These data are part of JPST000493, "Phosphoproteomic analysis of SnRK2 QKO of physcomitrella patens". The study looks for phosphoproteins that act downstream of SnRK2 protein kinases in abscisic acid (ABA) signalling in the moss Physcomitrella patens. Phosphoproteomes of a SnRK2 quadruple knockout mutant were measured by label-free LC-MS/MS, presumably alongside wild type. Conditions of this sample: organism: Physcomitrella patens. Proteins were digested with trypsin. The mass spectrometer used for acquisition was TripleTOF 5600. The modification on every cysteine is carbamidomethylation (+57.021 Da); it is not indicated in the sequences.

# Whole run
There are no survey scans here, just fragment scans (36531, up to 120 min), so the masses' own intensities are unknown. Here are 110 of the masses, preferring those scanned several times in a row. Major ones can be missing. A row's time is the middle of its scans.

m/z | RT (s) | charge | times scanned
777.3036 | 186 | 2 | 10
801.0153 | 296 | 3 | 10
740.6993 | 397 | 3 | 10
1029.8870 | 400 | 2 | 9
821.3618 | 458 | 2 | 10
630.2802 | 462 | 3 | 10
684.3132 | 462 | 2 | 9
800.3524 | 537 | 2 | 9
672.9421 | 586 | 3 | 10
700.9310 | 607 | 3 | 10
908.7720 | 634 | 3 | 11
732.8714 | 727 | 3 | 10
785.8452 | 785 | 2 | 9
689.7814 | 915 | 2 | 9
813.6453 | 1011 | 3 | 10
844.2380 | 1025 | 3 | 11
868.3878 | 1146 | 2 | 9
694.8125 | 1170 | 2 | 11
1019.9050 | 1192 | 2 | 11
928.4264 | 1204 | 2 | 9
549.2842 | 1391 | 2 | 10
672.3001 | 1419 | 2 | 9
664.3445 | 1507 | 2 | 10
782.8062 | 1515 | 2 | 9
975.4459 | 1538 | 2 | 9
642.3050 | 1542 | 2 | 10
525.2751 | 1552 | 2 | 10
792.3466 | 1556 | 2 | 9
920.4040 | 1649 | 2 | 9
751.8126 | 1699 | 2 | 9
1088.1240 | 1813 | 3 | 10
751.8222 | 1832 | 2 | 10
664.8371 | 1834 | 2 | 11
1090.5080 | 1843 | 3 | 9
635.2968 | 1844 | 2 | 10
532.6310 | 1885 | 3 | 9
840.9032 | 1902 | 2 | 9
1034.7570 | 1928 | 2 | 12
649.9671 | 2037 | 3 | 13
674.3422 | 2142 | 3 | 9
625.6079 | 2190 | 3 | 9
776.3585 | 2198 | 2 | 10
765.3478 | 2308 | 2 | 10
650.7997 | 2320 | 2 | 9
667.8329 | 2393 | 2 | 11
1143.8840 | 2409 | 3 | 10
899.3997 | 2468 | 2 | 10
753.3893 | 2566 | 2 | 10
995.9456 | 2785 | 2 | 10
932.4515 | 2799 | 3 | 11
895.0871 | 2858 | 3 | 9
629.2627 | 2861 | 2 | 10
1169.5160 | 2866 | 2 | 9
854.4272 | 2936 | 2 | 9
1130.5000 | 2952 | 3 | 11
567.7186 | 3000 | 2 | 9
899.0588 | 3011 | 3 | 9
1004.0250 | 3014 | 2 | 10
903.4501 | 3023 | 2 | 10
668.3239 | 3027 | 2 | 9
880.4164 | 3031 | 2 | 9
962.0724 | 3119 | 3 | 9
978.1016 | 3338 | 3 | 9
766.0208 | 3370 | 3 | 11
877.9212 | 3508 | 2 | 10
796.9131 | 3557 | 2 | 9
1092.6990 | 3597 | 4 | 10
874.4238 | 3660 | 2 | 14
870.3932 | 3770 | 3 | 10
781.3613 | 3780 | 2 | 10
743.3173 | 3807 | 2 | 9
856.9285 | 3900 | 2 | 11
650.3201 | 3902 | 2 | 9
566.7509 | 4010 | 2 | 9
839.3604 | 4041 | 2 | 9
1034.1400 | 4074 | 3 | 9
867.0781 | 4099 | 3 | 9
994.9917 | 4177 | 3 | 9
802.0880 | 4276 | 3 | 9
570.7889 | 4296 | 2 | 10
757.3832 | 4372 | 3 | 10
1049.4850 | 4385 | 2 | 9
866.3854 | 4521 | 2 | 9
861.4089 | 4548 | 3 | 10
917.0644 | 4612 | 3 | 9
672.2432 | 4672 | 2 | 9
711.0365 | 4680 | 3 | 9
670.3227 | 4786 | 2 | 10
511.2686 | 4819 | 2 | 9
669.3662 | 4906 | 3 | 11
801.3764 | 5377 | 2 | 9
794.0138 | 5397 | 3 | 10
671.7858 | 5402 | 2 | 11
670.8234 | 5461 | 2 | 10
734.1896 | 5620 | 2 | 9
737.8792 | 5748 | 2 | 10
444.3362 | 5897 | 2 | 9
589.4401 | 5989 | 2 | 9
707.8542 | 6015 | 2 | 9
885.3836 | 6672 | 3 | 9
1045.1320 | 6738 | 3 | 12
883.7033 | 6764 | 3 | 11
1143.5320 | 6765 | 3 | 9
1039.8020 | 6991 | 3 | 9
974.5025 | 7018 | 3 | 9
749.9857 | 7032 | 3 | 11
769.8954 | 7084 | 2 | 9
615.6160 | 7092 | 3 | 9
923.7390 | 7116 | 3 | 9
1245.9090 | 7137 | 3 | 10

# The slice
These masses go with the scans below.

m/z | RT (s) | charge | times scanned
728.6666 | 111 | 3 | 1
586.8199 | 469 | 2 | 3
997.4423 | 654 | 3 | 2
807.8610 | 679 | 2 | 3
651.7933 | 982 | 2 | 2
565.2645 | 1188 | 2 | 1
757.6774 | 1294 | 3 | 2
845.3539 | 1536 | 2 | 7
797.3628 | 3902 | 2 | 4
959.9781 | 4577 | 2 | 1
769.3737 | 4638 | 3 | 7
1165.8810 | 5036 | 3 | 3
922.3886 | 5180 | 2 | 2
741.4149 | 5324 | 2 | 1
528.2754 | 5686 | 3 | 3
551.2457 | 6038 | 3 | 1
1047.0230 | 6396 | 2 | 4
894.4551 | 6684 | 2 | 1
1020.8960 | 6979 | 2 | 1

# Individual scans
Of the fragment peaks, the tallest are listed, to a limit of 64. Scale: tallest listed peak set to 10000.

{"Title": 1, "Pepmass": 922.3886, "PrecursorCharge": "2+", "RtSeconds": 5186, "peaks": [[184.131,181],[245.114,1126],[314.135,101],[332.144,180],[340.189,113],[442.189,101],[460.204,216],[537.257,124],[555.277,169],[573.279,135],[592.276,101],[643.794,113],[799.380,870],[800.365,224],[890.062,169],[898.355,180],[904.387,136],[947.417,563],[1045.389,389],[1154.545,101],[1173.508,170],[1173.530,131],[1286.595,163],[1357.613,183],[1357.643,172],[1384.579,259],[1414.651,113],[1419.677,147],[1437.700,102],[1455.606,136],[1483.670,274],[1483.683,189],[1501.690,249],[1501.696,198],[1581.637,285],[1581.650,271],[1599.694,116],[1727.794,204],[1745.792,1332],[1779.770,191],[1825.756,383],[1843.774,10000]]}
Match: TVS(+79.97)HGQHAM(+15.99)PELAGSPE
Assignment confidence: more likely than not, 65%
Lower-ranked matches: T(+79.97)VSHGQHAM(+15.99)PELAGSPE - less likely, 30%
Ions assigned, taking the likeliest candidate: y2 245.114 | y3-H2O 314.135 | y3 332.144 | y5-H2O 442.189 | y5 460.204 | y6-H2O 555.277 | b6-H3PO4 592.276 | b12-H3PO4^2+ 643.794 | y8 799.380 | b8 898.355 | b9-H3PO4 947.417 | b9 1045.389 | b11-H3PO4 1173.508 | b12-H3PO4 1286.595 | b13-H3PO4 1357.643 | b12 1384.579 | b14-H3PO4 1414.651 | b13 1455.606 | b15-H3PO4 1501.690 | b15-H2O 1581.650 | precursor 1843.774

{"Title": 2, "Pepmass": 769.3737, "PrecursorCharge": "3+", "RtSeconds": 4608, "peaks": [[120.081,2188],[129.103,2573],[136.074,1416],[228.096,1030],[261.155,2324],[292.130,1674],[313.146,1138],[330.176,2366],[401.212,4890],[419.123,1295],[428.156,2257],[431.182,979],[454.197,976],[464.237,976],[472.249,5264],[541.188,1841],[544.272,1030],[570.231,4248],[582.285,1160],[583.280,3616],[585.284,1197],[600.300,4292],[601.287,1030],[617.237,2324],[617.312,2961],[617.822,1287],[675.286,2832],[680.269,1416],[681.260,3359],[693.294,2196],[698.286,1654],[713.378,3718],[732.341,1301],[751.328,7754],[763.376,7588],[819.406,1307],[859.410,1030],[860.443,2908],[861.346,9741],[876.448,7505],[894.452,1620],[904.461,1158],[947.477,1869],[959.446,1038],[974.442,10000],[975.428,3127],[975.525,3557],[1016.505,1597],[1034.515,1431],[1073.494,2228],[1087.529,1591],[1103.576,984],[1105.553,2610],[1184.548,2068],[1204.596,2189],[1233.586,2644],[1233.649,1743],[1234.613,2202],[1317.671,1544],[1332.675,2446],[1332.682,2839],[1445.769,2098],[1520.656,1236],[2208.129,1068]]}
Match: KPSTGELFSSAQVLYQAAS(+79.97)GGK
Assignment confidence: almost certain, 99%
Lower-ranked matches: none
Ions assigned: imm(F) 120.081 | y1-H2O 129.103 | imm(Y) 136.074 | y3 261.155 | int. YQ 292.130 | y4-H3PO4 330.176 | y5-H3PO4 401.212 | y4 428.156 | y8^2+ 431.182 | y6-H3PO4 472.249 | b11-H2O^2+ 544.272 | y6 570.231 | b6-H2O 582.285 | b6-NH3 583.280 | int. PSTGEL 585.284 | b6 600.300 | y11^2+ 601.287 | b12^2+ 617.312 | y7-H2O 680.269 | y7-NH3 681.260 | y7 698.286 | b7 713.378 | precursor-H2O^3+ 763.376 | b8 860.443 | y8 861.346 | y9-H3PO4 876.448 | b17^2+ 904.461 | b9 947.477 | y9 974.442 | y10-H3PO4 975.525 | b10-H2O 1016.505 | b10 1034.515 | y10 1073.494 | b11-H2O 1087.529 | y11-H3PO4 1103.576 | b11 1105.553 | y11-NH3 1184.548 | b13 1332.682 | b14 1445.769

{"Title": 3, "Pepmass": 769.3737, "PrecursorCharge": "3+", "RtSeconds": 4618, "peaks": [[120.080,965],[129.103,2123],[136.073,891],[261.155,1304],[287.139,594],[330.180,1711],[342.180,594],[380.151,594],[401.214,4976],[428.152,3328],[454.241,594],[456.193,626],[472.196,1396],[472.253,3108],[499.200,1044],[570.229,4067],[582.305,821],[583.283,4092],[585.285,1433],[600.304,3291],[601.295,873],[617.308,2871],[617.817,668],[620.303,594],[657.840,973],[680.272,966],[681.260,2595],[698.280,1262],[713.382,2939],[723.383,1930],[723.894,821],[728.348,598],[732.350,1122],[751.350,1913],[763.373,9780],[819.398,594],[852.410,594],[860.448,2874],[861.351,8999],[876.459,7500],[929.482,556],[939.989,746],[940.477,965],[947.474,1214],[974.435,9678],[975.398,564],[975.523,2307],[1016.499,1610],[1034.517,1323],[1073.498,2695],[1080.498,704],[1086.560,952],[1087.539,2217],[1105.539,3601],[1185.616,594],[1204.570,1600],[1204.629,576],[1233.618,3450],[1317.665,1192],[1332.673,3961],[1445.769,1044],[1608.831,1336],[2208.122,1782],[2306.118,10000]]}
The same precursor as scan 2 and at about the same time. Recurring here: scan 2's y3, y4, y6, y7, y8, y9, y10 and y11^2+.
Match: KPSTGELFSSAQVLYQAAS(+79.97)GGK
Assignment confidence: almost certain, 99%
Lower-ranked matches: none
Ions assigned: imm(F) 120.080 | y1-H2O 129.103 | imm(Y) 136.073 | y3 261.155 | y4-H3PO4 330.180 | y5-H3PO4 401.214 | y4 428.152 | y6-H3PO4 472.253 | y5 499.200 | y6 570.229 | b6-NH3 583.283 | int. PSTGEL 585.285 | b6 600.304 | y11^2+ 601.295 | b12^2+ 617.308 | b13-H2O^2+ 657.840 | y7-H2O 680.272 | y7-NH3 681.260 | y7 698.280 | b7 713.382 | b14^2+ 723.383 | precursor-H2O^3+ 763.373 | b8 860.448 | y8 861.351 | y9-H3PO4 876.459 | b9-H2O 929.482 | b18^2+ 939.989 | b9 947.474 | y9 974.435 | y10-H3PO4 975.523 | b10-H2O 1016.499 | b10 1034.517 | y10 1073.498 | b21^2+ 1080.498 | b11-H2O 1087.539 | b11 1105.539 | b12 1233.618 | b13 1332.673 | b14 1445.769 | b15 1608.831 | precursor 2306.118

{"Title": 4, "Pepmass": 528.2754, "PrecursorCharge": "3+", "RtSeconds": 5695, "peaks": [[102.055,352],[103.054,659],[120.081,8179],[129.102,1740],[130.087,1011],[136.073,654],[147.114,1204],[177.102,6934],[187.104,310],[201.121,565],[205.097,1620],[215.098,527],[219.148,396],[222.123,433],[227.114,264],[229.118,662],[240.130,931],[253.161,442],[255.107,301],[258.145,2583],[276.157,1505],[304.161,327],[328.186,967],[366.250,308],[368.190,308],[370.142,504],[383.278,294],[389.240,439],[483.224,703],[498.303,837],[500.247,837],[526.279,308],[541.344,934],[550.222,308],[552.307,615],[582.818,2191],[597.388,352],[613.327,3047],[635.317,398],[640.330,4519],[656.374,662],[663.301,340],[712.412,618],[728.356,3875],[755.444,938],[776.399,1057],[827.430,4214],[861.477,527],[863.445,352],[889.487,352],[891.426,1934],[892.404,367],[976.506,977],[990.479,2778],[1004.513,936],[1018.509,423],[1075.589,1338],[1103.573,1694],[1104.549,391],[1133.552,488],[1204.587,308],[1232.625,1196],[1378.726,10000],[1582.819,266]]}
Match: GFVDLLRDDYIEK
Assignment confidence: almost certain, 99%
Lower-ranked matches: none
Ions assigned: imm(E) 102.055 | imm(F) 120.081 | y1-H2O 129.102 | y1-NH3 130.087 | imm(Y) 136.073 | y1 147.114 | a2 177.102 | b2 205.097 | int. DL 229.118 | y2-H2O 258.145 | y2 276.157 | b3 304.161 | int. VDL 328.186 | int. LLR 383.278 | y3 389.240 | int. DLLR 498.303 | int. LRDD 500.247 | y8^2+ 526.279 | y4 552.307 | y9^2+ 582.818 | y10^2+ 640.330 | y11 1378.726 | precursor 1582.819

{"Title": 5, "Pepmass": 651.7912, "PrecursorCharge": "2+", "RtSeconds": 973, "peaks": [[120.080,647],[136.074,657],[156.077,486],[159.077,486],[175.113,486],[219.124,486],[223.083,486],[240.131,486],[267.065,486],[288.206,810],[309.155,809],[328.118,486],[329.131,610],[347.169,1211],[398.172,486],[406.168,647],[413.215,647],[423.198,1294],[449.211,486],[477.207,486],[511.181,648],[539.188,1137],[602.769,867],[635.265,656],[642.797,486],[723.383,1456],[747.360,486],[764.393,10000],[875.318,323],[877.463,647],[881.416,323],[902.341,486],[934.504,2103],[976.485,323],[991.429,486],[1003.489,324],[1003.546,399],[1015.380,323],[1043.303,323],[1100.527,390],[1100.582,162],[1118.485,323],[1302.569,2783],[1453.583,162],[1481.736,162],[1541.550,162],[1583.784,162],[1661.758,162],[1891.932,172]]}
Match: NS(+79.97)SGLPSYEIR
Assignment confidence: about even, 50%
Lower-ranked matches: NSS(+79.97)GLPSYEIR - about even, 40%
Ions assigned, taking the likeliest candidate: imm(Y) 136.074 | y2 288.206 | b5 539.188 | precursor-H2O^2+ 642.797 | y6-NH3 747.360 | y6 764.393 | y8 934.504 | b9 1015.380 | precursor 1302.569

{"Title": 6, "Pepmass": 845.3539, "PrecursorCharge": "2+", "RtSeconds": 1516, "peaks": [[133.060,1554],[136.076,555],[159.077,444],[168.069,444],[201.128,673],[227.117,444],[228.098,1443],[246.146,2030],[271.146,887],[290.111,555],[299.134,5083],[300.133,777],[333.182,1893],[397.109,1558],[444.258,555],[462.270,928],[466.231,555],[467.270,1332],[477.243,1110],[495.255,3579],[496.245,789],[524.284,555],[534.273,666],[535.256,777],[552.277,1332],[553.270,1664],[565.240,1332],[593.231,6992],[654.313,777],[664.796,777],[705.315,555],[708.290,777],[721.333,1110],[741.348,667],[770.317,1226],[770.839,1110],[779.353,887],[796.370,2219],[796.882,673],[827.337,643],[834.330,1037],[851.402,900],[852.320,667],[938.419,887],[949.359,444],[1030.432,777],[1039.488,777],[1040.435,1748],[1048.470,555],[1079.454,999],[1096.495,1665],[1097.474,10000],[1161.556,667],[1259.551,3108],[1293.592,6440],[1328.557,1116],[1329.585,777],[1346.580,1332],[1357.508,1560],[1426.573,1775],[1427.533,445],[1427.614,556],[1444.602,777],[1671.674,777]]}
Match: TGS(+79.97)APVGPDSSTGYSLN
Assignment confidence: more likely than not, 70%
Lower-ranked matches: T(+79.97)GSAPVGPDSSTGYSLN - less likely, 25%
Ions assigned, taking the likeliest candidate: y1 133.060 | imm(Y) 136.076 | b2 159.077 | b3-H3PO4 228.098 | y2 246.146 | b4-H3PO4 299.134 | y3 333.182 | b4 397.109 | int. PVGPD 466.231 | b6-H3PO4 495.255 | y4 496.245 | y5-H2O 535.256 | b7-H3PO4 552.277 | y5 553.270 | a6 565.240 | b6 593.231 | y6 654.313 | y7 741.348 | precursor-H3PO4^2+ 796.370 | b10-H3PO4 851.402 | b11-H3PO4 938.419 | b10 949.359 | b12-H3PO4 1039.488 | y10 1040.435 | y11-H2O 1079.454 | b13-H3PO4 1096.495 | y11 1097.474 | b14-H3PO4 1259.551 | y13 1293.592 | b15-H3PO4 1346.580 | b14 1357.508 | b15-H2O 1426.573

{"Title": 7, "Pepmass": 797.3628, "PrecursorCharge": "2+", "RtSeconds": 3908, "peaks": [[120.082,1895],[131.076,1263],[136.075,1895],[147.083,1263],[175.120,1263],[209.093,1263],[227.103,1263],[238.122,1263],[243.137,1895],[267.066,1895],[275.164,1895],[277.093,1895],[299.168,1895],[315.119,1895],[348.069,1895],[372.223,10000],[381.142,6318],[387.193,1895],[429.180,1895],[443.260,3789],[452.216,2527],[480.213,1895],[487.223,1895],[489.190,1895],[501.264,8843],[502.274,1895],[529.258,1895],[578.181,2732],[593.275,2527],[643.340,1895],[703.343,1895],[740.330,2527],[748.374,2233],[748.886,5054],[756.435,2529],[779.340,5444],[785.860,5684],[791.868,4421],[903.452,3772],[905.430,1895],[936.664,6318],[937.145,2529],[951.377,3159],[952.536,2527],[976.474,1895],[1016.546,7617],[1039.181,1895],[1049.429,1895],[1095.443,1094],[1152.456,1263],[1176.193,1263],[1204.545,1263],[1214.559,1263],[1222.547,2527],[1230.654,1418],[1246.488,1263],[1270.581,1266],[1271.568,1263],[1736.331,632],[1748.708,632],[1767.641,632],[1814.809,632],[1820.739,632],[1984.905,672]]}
Match: (+42.01)-GS(+79.97)PDVLM(+15.99)IEAAPGAK
Assignment confidence: almost certain, 99%
Lower-ranked matches: none
Ions assigned: y4 372.223 | b4-H3PO4 381.142 | y5 443.260 | b5-H3PO4 480.213 | b5 578.181 | y7 643.340 | b7-H3PO4 740.330 | precursor-H3PO4^2+ 748.374 | y8 756.435 | y9 903.452 | b8 951.377 | y10 1016.546 | y12 1230.654

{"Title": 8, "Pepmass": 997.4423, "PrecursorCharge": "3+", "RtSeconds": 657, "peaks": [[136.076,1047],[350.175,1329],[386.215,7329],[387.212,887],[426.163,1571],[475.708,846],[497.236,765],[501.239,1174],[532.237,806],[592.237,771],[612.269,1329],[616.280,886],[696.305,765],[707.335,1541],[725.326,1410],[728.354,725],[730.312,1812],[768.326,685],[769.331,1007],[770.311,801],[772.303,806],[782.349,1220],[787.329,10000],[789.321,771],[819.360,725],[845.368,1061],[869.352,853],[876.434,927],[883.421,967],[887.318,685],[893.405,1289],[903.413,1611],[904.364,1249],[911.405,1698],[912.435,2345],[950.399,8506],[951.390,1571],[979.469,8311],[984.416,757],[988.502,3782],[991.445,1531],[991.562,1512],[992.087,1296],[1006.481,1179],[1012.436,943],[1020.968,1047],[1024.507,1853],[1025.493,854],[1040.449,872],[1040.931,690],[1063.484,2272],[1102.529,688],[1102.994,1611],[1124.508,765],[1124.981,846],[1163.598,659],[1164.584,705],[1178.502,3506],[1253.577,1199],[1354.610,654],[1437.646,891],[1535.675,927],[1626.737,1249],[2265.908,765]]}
Match: SVYFDLGEIDNTTGNWDLYGNDDPNR
Assignment confidence: almost certain, 99%
Lower-ranked matches: none
Ions assigned: imm(Y) 136.076 | b3 350.175 | y3 386.215 | int. YFD 426.163 | y8^2+ 475.708 | b4 497.236 | y4 501.239 | y9^2+ 532.237 | b5 612.269 | y5 616.280 | b6-H2O 707.335 | y6 730.312 | y13^2+ 768.326 | y7-H2O 769.331 | y7-NH3 770.311 | y7 787.329 | a8 883.421 | b8-H2O 893.405 | b8 911.405 | y8 950.399 | precursor-H2O^3+ 991.445 | b9-H2O 1006.481 | b9 1024.507 | y18^2+ 1040.449 | y9 1063.484 | y20-NH3^2+ 1124.981 | y10 1178.502 | b11 1253.577 | b12 1354.610 | b13-H2O 1437.646 | y13 1535.675 | b15 1626.737

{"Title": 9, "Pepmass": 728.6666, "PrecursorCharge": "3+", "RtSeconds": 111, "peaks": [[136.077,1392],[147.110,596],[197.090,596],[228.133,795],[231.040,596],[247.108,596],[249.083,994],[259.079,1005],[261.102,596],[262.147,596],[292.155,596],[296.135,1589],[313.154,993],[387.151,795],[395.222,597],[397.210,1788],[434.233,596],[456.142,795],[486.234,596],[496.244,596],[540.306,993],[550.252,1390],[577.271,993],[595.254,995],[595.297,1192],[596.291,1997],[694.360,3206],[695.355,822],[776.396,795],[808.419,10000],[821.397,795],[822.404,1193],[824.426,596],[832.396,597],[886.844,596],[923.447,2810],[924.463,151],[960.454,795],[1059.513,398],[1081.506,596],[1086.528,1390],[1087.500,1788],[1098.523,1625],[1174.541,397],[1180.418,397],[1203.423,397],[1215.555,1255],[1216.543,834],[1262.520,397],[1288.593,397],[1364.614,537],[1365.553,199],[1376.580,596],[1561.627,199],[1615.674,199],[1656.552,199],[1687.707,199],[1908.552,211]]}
Match: TGHVEAVQM(+15.99)EYDPSQVSYK
Assignment confidence: almost certain, 99%
Lower-ranked matches: none
Ions assigned: imm(Y) 136.077 | y1 147.110 | int. VQ 228.133 | b3 296.135 | y3 397.210 | b6-H2O 577.271 | b7 694.360 | y7 808.419 | b8 822.404 | y8 923.447 | y9 1086.528 | y10 1215.555 | b12 1376.580

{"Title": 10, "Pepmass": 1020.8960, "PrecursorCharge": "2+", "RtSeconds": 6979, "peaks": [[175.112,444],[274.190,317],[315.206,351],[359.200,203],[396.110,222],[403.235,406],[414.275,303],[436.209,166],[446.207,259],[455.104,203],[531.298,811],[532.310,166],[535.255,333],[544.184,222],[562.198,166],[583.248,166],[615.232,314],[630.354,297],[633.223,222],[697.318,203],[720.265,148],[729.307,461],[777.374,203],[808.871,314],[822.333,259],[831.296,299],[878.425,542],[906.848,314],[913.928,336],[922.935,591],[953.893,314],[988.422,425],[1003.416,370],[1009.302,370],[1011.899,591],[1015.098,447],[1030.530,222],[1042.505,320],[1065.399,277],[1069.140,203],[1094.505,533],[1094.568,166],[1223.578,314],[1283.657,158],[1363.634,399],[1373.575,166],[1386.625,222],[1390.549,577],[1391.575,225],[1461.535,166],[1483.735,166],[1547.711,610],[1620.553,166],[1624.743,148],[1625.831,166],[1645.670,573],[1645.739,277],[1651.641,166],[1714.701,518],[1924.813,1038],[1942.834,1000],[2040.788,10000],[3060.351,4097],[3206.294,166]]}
Match: EVS(+79.97)PSAS(+79.97)ESETM(+15.99)VQEVR
Assignment confidence: highly likely, 90%
Lower-ranked matches: EVS(+79.97)PS(+79.97)ASESETM(+15.99)VQEVR - less likely, 5%
Ions assigned, taking the likeliest candidate: y2 274.190 | b3 396.110 | y3 403.235 | y4 531.298 | b5-H2O 562.198 | y5 630.354 | b6-H2O 633.223 | b7-H3PO4 720.265 | y7 878.425 | y15^2+ 906.848 | precursor-H2O^2+ 1011.899 | y9 1094.505 | y10 1223.578 | y12-H3PO4 1363.634 | y11 1390.549 | y14-H3PO4 1547.711 | b14-H2O 1620.553 | y14 1645.670 | y15-H3PO4 1714.701 | precursor 2040.788

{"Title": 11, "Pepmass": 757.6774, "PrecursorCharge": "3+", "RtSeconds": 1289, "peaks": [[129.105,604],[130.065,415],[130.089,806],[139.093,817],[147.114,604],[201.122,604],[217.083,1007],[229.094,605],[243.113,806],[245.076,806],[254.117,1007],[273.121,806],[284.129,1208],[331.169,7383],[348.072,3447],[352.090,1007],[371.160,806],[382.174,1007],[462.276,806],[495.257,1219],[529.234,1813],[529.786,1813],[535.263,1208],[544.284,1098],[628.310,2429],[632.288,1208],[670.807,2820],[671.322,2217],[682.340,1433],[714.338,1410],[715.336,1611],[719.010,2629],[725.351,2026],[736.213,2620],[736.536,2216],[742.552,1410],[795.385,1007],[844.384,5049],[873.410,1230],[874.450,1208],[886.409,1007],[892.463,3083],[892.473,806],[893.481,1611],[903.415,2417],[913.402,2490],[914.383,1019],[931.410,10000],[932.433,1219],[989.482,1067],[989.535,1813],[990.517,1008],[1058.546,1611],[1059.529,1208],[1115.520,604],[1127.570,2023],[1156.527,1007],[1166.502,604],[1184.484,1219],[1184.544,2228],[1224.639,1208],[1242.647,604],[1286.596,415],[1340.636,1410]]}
Match: NREEVSESPSS(+79.97)PPIFDSSVK
Assignment confidence: highly likely, 95%
Lower-ranked matches: none
Ions assigned: y1-NH3 130.089 | y1 147.114 | int. SE 217.083 | int. PSS(+79.97) 352.090 | b4 529.234 | y10-H3PO4^2+ 529.786 | y5 535.263 | b5 628.310 | y12^2+ 670.807 | y6 682.340 | y13^2+ 714.338 | b6 715.336 | b7 844.384 | y8-H2O 874.450 | y8 892.473 | a8 903.415 | b8-H2O 913.402 | b8-NH3 914.383 | b8 931.410 | y9 989.535 | y10-H3PO4 1058.546 | y10 1156.527 | y12-H3PO4 1242.647 | y12 1340.636

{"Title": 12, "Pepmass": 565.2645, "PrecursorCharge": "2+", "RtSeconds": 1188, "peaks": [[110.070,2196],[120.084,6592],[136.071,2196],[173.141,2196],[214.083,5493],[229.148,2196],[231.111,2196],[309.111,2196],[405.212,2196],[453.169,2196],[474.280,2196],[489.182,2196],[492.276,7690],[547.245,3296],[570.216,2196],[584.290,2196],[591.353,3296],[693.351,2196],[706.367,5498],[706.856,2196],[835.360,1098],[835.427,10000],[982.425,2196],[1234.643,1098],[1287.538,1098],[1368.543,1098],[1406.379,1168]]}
Match: FM(+15.99)EDVPTFK
Assignment confidence: almost certain, 99%
Lower-ranked matches: none
Ions assigned: imm(F) 120.084 | b2-CH4SO 231.111 | y4-H2O 474.280 | y4 492.276 | y5 591.353 | y6 706.367 | y7 835.427

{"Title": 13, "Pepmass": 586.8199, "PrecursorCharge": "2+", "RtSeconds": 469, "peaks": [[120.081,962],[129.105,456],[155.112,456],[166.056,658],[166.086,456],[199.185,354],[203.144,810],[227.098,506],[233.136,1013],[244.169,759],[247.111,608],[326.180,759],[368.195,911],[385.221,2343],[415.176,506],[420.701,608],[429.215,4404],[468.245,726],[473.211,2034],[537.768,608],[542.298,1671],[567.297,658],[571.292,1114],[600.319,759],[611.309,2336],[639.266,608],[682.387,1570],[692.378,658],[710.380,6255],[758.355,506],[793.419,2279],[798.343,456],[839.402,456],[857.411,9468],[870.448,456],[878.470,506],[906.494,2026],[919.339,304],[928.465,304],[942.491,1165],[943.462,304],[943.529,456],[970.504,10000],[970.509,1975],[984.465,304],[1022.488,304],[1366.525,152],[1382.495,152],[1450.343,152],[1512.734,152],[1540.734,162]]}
Match: KGQAPEVM(+15.99)IIA
Assignment confidence: almost certain, 99%
Lower-ranked matches: none
Ions assigned: int. VM(+15.99) 247.111 | b4-NH3 368.195 | b4 385.221 | b8-NH3^2+ 420.701 | b8^2+ 429.215 | b10^2+ 542.298 | b6 611.309 | a7 682.387 | b7-H2O 692.378 | b7 710.380 | b8-CH4SO 793.419 | b8-H2O 839.402 | b8 857.411 | b9 970.504

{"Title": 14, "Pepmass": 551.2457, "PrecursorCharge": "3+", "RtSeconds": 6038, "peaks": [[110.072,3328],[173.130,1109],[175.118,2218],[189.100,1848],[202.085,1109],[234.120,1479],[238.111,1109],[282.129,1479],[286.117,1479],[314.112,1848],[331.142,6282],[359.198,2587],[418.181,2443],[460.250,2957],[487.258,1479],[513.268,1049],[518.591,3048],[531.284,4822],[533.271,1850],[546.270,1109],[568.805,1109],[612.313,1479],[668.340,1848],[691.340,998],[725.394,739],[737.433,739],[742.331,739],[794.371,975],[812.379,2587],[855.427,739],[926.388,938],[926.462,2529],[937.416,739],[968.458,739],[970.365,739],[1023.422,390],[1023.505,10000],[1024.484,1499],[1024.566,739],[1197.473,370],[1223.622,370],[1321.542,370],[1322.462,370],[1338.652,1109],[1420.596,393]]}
Match: S(+79.97)FNSLPNSGHATPSR
Assignment confidence: almost certain, 99%
Lower-ranked matches: none
Ions assigned: imm(H) 110.072 | y1 175.118 | b3-H3PO4 331.142 | y3 359.198 | y4 460.250 | y5-H2O 513.268 | precursor-H3PO4^3+ 518.591 | y5 531.284 | y11^2+ 568.805 | y12^2+ 612.313 | y6 668.340 | y9 926.462 | y10 1023.505 | y12 1223.622

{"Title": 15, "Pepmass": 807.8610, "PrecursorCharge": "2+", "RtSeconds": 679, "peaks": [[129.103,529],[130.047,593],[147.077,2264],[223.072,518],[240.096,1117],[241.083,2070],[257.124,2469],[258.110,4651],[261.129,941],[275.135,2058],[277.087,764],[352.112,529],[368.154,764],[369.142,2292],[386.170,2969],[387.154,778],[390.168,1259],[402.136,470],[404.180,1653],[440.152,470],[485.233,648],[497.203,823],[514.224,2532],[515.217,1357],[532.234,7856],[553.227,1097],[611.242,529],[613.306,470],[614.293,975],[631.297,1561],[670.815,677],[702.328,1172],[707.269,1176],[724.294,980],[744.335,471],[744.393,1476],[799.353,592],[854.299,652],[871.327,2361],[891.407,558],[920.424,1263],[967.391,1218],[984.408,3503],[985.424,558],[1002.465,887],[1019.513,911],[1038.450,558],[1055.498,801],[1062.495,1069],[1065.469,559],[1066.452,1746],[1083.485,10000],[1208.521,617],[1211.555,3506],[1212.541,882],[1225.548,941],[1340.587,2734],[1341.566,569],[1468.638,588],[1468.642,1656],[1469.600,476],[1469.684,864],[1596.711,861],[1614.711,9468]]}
Match: unknown

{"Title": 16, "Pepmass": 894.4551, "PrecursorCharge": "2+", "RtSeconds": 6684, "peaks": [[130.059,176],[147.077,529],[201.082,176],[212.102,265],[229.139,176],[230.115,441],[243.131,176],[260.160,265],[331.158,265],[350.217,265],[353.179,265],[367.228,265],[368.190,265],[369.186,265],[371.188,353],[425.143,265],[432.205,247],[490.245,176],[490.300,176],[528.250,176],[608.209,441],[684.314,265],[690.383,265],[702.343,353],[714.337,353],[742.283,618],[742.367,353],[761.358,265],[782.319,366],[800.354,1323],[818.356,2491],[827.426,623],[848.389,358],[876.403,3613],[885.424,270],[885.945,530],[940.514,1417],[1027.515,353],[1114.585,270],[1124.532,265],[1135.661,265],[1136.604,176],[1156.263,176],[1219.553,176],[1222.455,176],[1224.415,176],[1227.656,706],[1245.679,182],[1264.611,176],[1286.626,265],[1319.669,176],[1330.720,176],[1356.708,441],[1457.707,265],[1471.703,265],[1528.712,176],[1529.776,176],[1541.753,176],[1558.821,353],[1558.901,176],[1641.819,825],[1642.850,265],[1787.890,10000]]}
Match: KQEAEQLLSSLEDGLQ
Assignment confidence: almost certain, 99%
Lower-ranked matches: none
Ions assigned: y1 147.077 | y2-NH3 243.131 | y2 260.160 | b3-H2O 368.190 | y4 432.205 | b6 714.337 | y7 761.358 | b7 827.426 | y8 848.389 | precursor-NH3^2+ 885.945 | b8 940.514 | b10 1114.585 | b11 1227.656 | b12 1356.708 | b13 1471.703 | b15 1641.819 | precursor 1787.890

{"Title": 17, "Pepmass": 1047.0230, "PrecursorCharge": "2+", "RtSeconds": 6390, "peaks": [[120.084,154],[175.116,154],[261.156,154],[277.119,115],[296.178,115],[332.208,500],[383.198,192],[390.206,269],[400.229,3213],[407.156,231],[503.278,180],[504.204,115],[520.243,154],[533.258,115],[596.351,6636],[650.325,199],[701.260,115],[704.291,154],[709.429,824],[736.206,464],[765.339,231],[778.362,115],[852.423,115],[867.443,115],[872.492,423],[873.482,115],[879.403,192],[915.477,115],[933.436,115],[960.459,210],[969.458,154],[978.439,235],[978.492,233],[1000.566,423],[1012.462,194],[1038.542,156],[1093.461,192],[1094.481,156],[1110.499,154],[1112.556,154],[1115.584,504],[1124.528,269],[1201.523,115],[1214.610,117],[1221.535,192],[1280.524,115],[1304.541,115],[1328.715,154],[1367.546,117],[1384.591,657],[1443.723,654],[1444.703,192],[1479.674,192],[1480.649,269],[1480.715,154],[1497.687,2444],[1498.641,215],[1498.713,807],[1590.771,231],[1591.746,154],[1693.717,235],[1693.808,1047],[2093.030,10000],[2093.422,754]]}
Match: IFELM(+15.99)DNVDQYIPVPQR
Assignment confidence: almost certain, 99%
Lower-ranked matches: none
Ions assigned: imm(F) 120.084 | y1 175.116 | b2 261.156 | int. FE 277.119 | y3-NH3 383.198 | b3 390.206 | y3 400.229 | int. DQY 407.156 | b4 503.278 | int. DQYI 520.243 | y5 596.351 | b5 650.325 | y6 709.429 | b6 765.339 | y14^2+ 852.423 | y7 872.492 | b7 879.403 | b8-H2O 960.459 | y8 1000.566 | y9 1115.584 | b10 1221.535 | y11 1328.715 | b11 1384.591 | y12 1443.723 | b12-H2O 1479.674 | b12-NH3 1480.649 | b12 1497.687 | y13 1590.771 | b14 1693.808 | precursor 2093.030

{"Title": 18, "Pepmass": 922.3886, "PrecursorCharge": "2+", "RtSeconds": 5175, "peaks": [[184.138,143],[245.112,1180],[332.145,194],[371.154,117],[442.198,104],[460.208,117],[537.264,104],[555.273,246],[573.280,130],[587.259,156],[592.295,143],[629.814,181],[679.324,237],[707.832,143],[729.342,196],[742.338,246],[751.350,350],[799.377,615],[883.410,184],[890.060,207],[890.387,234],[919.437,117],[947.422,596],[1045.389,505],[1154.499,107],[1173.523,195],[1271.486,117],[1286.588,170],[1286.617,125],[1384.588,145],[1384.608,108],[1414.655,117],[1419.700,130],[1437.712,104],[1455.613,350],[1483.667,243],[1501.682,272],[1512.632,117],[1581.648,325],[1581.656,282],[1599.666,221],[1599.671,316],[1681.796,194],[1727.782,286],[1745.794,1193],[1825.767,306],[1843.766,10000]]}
Match: TVS(+79.97)HGQHAM(+15.99)PELAGSPE
Assignment confidence: more likely than not, 80%
Lower-ranked matches: T(+79.97)VSHGQHAM(+15.99)PELAGSPE - less likely, 20%
Ions assigned, taking the likeliest candidate: y2 245.112 | y3 332.145 | y4-H2O 371.154 | y5-H2O 442.198 | y5 460.208 | y6-H2O 555.273 | y6 573.280 | b11-H3PO4^2+ 587.259 | b6-H3PO4 592.295 | b13-H3PO4^2+ 679.324 | b14-H3PO4^2+ 707.832 | b7-H3PO4 729.342 | b15-H3PO4^2+ 751.350 | y8 799.377 | precursor-CH4SO^2+ 890.387 | b9-H3PO4 947.422 | b9 1045.389 | y11 1154.499 | b11-H3PO4 1173.523 | b11 1271.486 | b12-H3PO4 1286.588 | b12 1384.588 | b14-H3PO4 1414.655 | b13 1455.613 | b15-H3PO4 1501.682 | b14 1512.632 | b15-H2O 1581.648 | b15 1599.666 | precursor 1843.766

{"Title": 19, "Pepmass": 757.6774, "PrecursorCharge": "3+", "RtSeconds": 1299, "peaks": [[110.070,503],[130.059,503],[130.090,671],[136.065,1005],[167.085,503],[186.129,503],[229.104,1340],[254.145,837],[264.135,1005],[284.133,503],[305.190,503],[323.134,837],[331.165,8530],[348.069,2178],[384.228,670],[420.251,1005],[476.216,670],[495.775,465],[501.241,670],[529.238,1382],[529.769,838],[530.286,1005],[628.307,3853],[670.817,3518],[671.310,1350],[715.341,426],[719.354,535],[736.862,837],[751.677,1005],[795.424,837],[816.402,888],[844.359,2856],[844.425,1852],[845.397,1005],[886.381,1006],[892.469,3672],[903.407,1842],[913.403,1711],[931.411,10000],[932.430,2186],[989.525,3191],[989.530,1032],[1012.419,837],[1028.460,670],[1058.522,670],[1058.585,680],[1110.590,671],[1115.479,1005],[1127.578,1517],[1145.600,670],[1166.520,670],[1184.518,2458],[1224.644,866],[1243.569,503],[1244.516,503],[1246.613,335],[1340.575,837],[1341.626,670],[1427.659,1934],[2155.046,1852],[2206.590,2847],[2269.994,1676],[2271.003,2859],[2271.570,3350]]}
Same precursor as scan 11 and at about the same time. Recurring here: that scan's b4, b5, b6, b8, y8, y9 and y12^2+.
Match: NREEVSESPSS(+79.97)PPIFDSSVK
Assignment confidence: more likely than not, 80%
Lower-ranked matches: NREEVSESPS(+79.97)SPPIFDSSVK - less likely, 20%
Ions assigned, taking the likeliest candidate: y4 420.251 | a4 501.241 | b4 529.238 | y10-H3PO4^2+ 529.769 | b5 628.307 | y12^2+ 670.817 | b6 715.341 | precursor-H2O^3+ 751.677 | y7 795.424 | y8 892.469 | b8-H2O 913.403 | b8 931.411 | y9 989.530 | b9 1028.460 | b10 1115.479 | y11-H3PO4 1145.600 | b11-H3PO4 1184.518 | y11 1243.569 | y13 1427.659

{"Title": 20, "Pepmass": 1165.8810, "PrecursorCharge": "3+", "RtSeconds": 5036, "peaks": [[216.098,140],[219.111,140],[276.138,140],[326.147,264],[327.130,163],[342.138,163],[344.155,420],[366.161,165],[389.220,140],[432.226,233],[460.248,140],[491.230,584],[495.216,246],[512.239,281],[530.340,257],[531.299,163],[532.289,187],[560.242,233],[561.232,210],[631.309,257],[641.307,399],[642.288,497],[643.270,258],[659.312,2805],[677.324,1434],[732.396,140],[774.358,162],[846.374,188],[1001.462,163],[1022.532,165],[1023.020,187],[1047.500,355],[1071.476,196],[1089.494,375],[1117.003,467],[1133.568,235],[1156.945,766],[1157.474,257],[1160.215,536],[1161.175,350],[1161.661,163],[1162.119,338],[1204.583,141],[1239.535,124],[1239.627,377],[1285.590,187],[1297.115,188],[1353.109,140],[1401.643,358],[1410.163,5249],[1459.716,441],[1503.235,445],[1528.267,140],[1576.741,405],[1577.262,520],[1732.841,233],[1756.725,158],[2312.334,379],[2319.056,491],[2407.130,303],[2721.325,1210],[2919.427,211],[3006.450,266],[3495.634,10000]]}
Match: NTQFSVPEDAPVS(+79.97)PTLNSSNGLLGEESDLNRK
Assignment confidence: highly likely, 85%
Lower-ranked matches: none
Ions assigned: b2 216.098 | b3-H2O 326.147 | b3-NH3 327.130 | b3 344.155 | b4 491.230 | y4 530.340 | b5-H2O 560.242 | b5-NH3 561.232 | b6-H2O 659.312 | b6 677.324 | y6 732.396 | y19^2+ 1022.532 | y9 1047.500 | b10-H2O 1071.476 | b10 1089.494 | precursor-NH3^3+ 1160.215 | b12 1285.590 | y24^2+ 1297.115 | y25-NH3^2+ 1353.109 | y26-NH3^2+ 1401.643 | y26^2+ 1410.163 | y27^2+ 1459.716 | y28^2+ 1503.235 | y29^2+ 1576.741 | y16 1732.841 | b22-NH3 2319.056 | y22 2407.130 | y26-H3PO4 2721.325 | precursor 3495.634

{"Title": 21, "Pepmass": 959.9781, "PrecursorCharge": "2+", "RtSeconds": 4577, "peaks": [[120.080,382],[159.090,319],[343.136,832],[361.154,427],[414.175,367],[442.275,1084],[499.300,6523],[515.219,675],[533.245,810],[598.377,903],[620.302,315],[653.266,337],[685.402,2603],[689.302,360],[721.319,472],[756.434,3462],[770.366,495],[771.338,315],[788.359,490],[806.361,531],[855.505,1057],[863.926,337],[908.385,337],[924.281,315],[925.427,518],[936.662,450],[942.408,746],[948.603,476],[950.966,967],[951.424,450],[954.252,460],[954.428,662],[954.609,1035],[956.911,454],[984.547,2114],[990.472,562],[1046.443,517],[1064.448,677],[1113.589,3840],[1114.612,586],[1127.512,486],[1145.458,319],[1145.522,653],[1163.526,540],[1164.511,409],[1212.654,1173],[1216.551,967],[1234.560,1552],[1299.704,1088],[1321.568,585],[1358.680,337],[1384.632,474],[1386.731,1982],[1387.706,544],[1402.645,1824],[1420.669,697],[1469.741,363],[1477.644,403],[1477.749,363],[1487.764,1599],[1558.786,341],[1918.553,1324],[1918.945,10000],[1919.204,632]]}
Match: SSWATSSVEEVASVGPGIR
Assignment confidence: almost certain, 99%
Lower-ranked matches: none
Ions assigned: imm(W) 159.090 | b3-H2O 343.136 | b3 361.154 | b4-H2O 414.175 | y4 442.275 | y5 499.300 | b5-H2O 515.219 | b5 533.245 | y6 598.377 | y7 685.402 | b7-H2O 689.302 | y8 756.434 | b8-H2O 788.359 | b8 806.361 | y9 855.505 | y17-H2O^2+ 863.926 | precursor-H2O^2+ 950.966 | y10 984.547 | b10-H2O 1046.443 | b10 1064.448 | y11 1113.589 | b11-H2O 1145.522 | b11 1163.526 | y12 1212.654 | b12-H2O 1216.551 | b12 1234.560 | y13 1299.704 | b13 1321.568 | y14 1386.731 | b14-H2O 1402.645 | b14 1420.669 | y15-H2O 1469.741 | y15 1487.764 | y16 1558.786 | precursor 1918.945

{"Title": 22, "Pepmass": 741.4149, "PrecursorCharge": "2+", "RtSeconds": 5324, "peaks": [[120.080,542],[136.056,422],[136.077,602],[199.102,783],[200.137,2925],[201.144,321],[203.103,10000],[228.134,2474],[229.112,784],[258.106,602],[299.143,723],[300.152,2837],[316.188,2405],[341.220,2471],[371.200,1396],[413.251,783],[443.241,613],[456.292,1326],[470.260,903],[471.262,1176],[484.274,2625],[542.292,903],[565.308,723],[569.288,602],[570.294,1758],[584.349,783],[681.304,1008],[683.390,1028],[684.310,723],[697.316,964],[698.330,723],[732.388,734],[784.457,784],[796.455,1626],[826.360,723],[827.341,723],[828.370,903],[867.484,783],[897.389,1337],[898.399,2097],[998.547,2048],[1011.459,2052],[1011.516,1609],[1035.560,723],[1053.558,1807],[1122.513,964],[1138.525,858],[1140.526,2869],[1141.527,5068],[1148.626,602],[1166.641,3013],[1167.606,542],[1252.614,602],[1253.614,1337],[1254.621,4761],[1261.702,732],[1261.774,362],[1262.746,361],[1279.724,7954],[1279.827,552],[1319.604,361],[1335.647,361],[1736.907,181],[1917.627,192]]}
Match: LDALAPTSAGGVLLPS
Assignment confidence: more likely than not, 80%
Lower-ranked matches: none
Ions assigned: y2 203.103 | b3 300.152 | y3 316.188 | b5 484.274 | y11 998.547 | b12-H2O 1035.560 | b12 1053.558 | b13-H2O 1148.626 | b13 1166.641 | b14-H2O 1261.702 | b14 1279.724

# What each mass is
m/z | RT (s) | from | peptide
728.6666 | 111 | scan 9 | TGHVEAVQM(+15.99)EYDPSQVSYK
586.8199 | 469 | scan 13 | KGQAPEVM(+15.99)IIA
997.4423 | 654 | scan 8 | SVYFDLGEIDNTTGNWDLYGNDDPNR
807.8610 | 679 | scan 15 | unassigned
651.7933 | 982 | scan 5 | NS(+79.97)SGLPSYEIR (site uncertain)
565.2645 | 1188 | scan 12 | FM(+15.99)EDVPTFK
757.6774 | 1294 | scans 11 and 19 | NREEVSESPSS(+79.97)PPIFDSSVK
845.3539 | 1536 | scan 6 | TGS(+79.97)APVGPDSSTGYSLN (site uncertain)
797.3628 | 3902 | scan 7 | (+42.01)-GS(+79.97)PDVLM(+15.99)IEAAPGAK
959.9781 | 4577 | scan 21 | SSWATSSVEEVASVGPGIR
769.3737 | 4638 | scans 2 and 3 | KPSTGELFSSAQVLYQAAS(+79.97)GGK
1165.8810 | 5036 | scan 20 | NTQFSVPEDAPVS(+79.97)PTLNSSNGLLGEESDLNRK
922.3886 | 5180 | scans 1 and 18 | TVS(+79.97)HGQHAM(+15.99)PELAGSPE (site uncertain)
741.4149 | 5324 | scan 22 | LDALAPTSAGGVLLPS (uncertain)
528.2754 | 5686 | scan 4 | GFVDLLRDDYIEK
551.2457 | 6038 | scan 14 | S(+79.97)FNSLPNSGHATPSR
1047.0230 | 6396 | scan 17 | IFELM(+15.99)DNVDQYIPVPQR
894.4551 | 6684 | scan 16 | KQEAEQLLSSLEDGLQ
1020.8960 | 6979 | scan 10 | EVS(+79.97)PSAS(+79.97)ESETM(+15.99)VQEVR (site uncertain)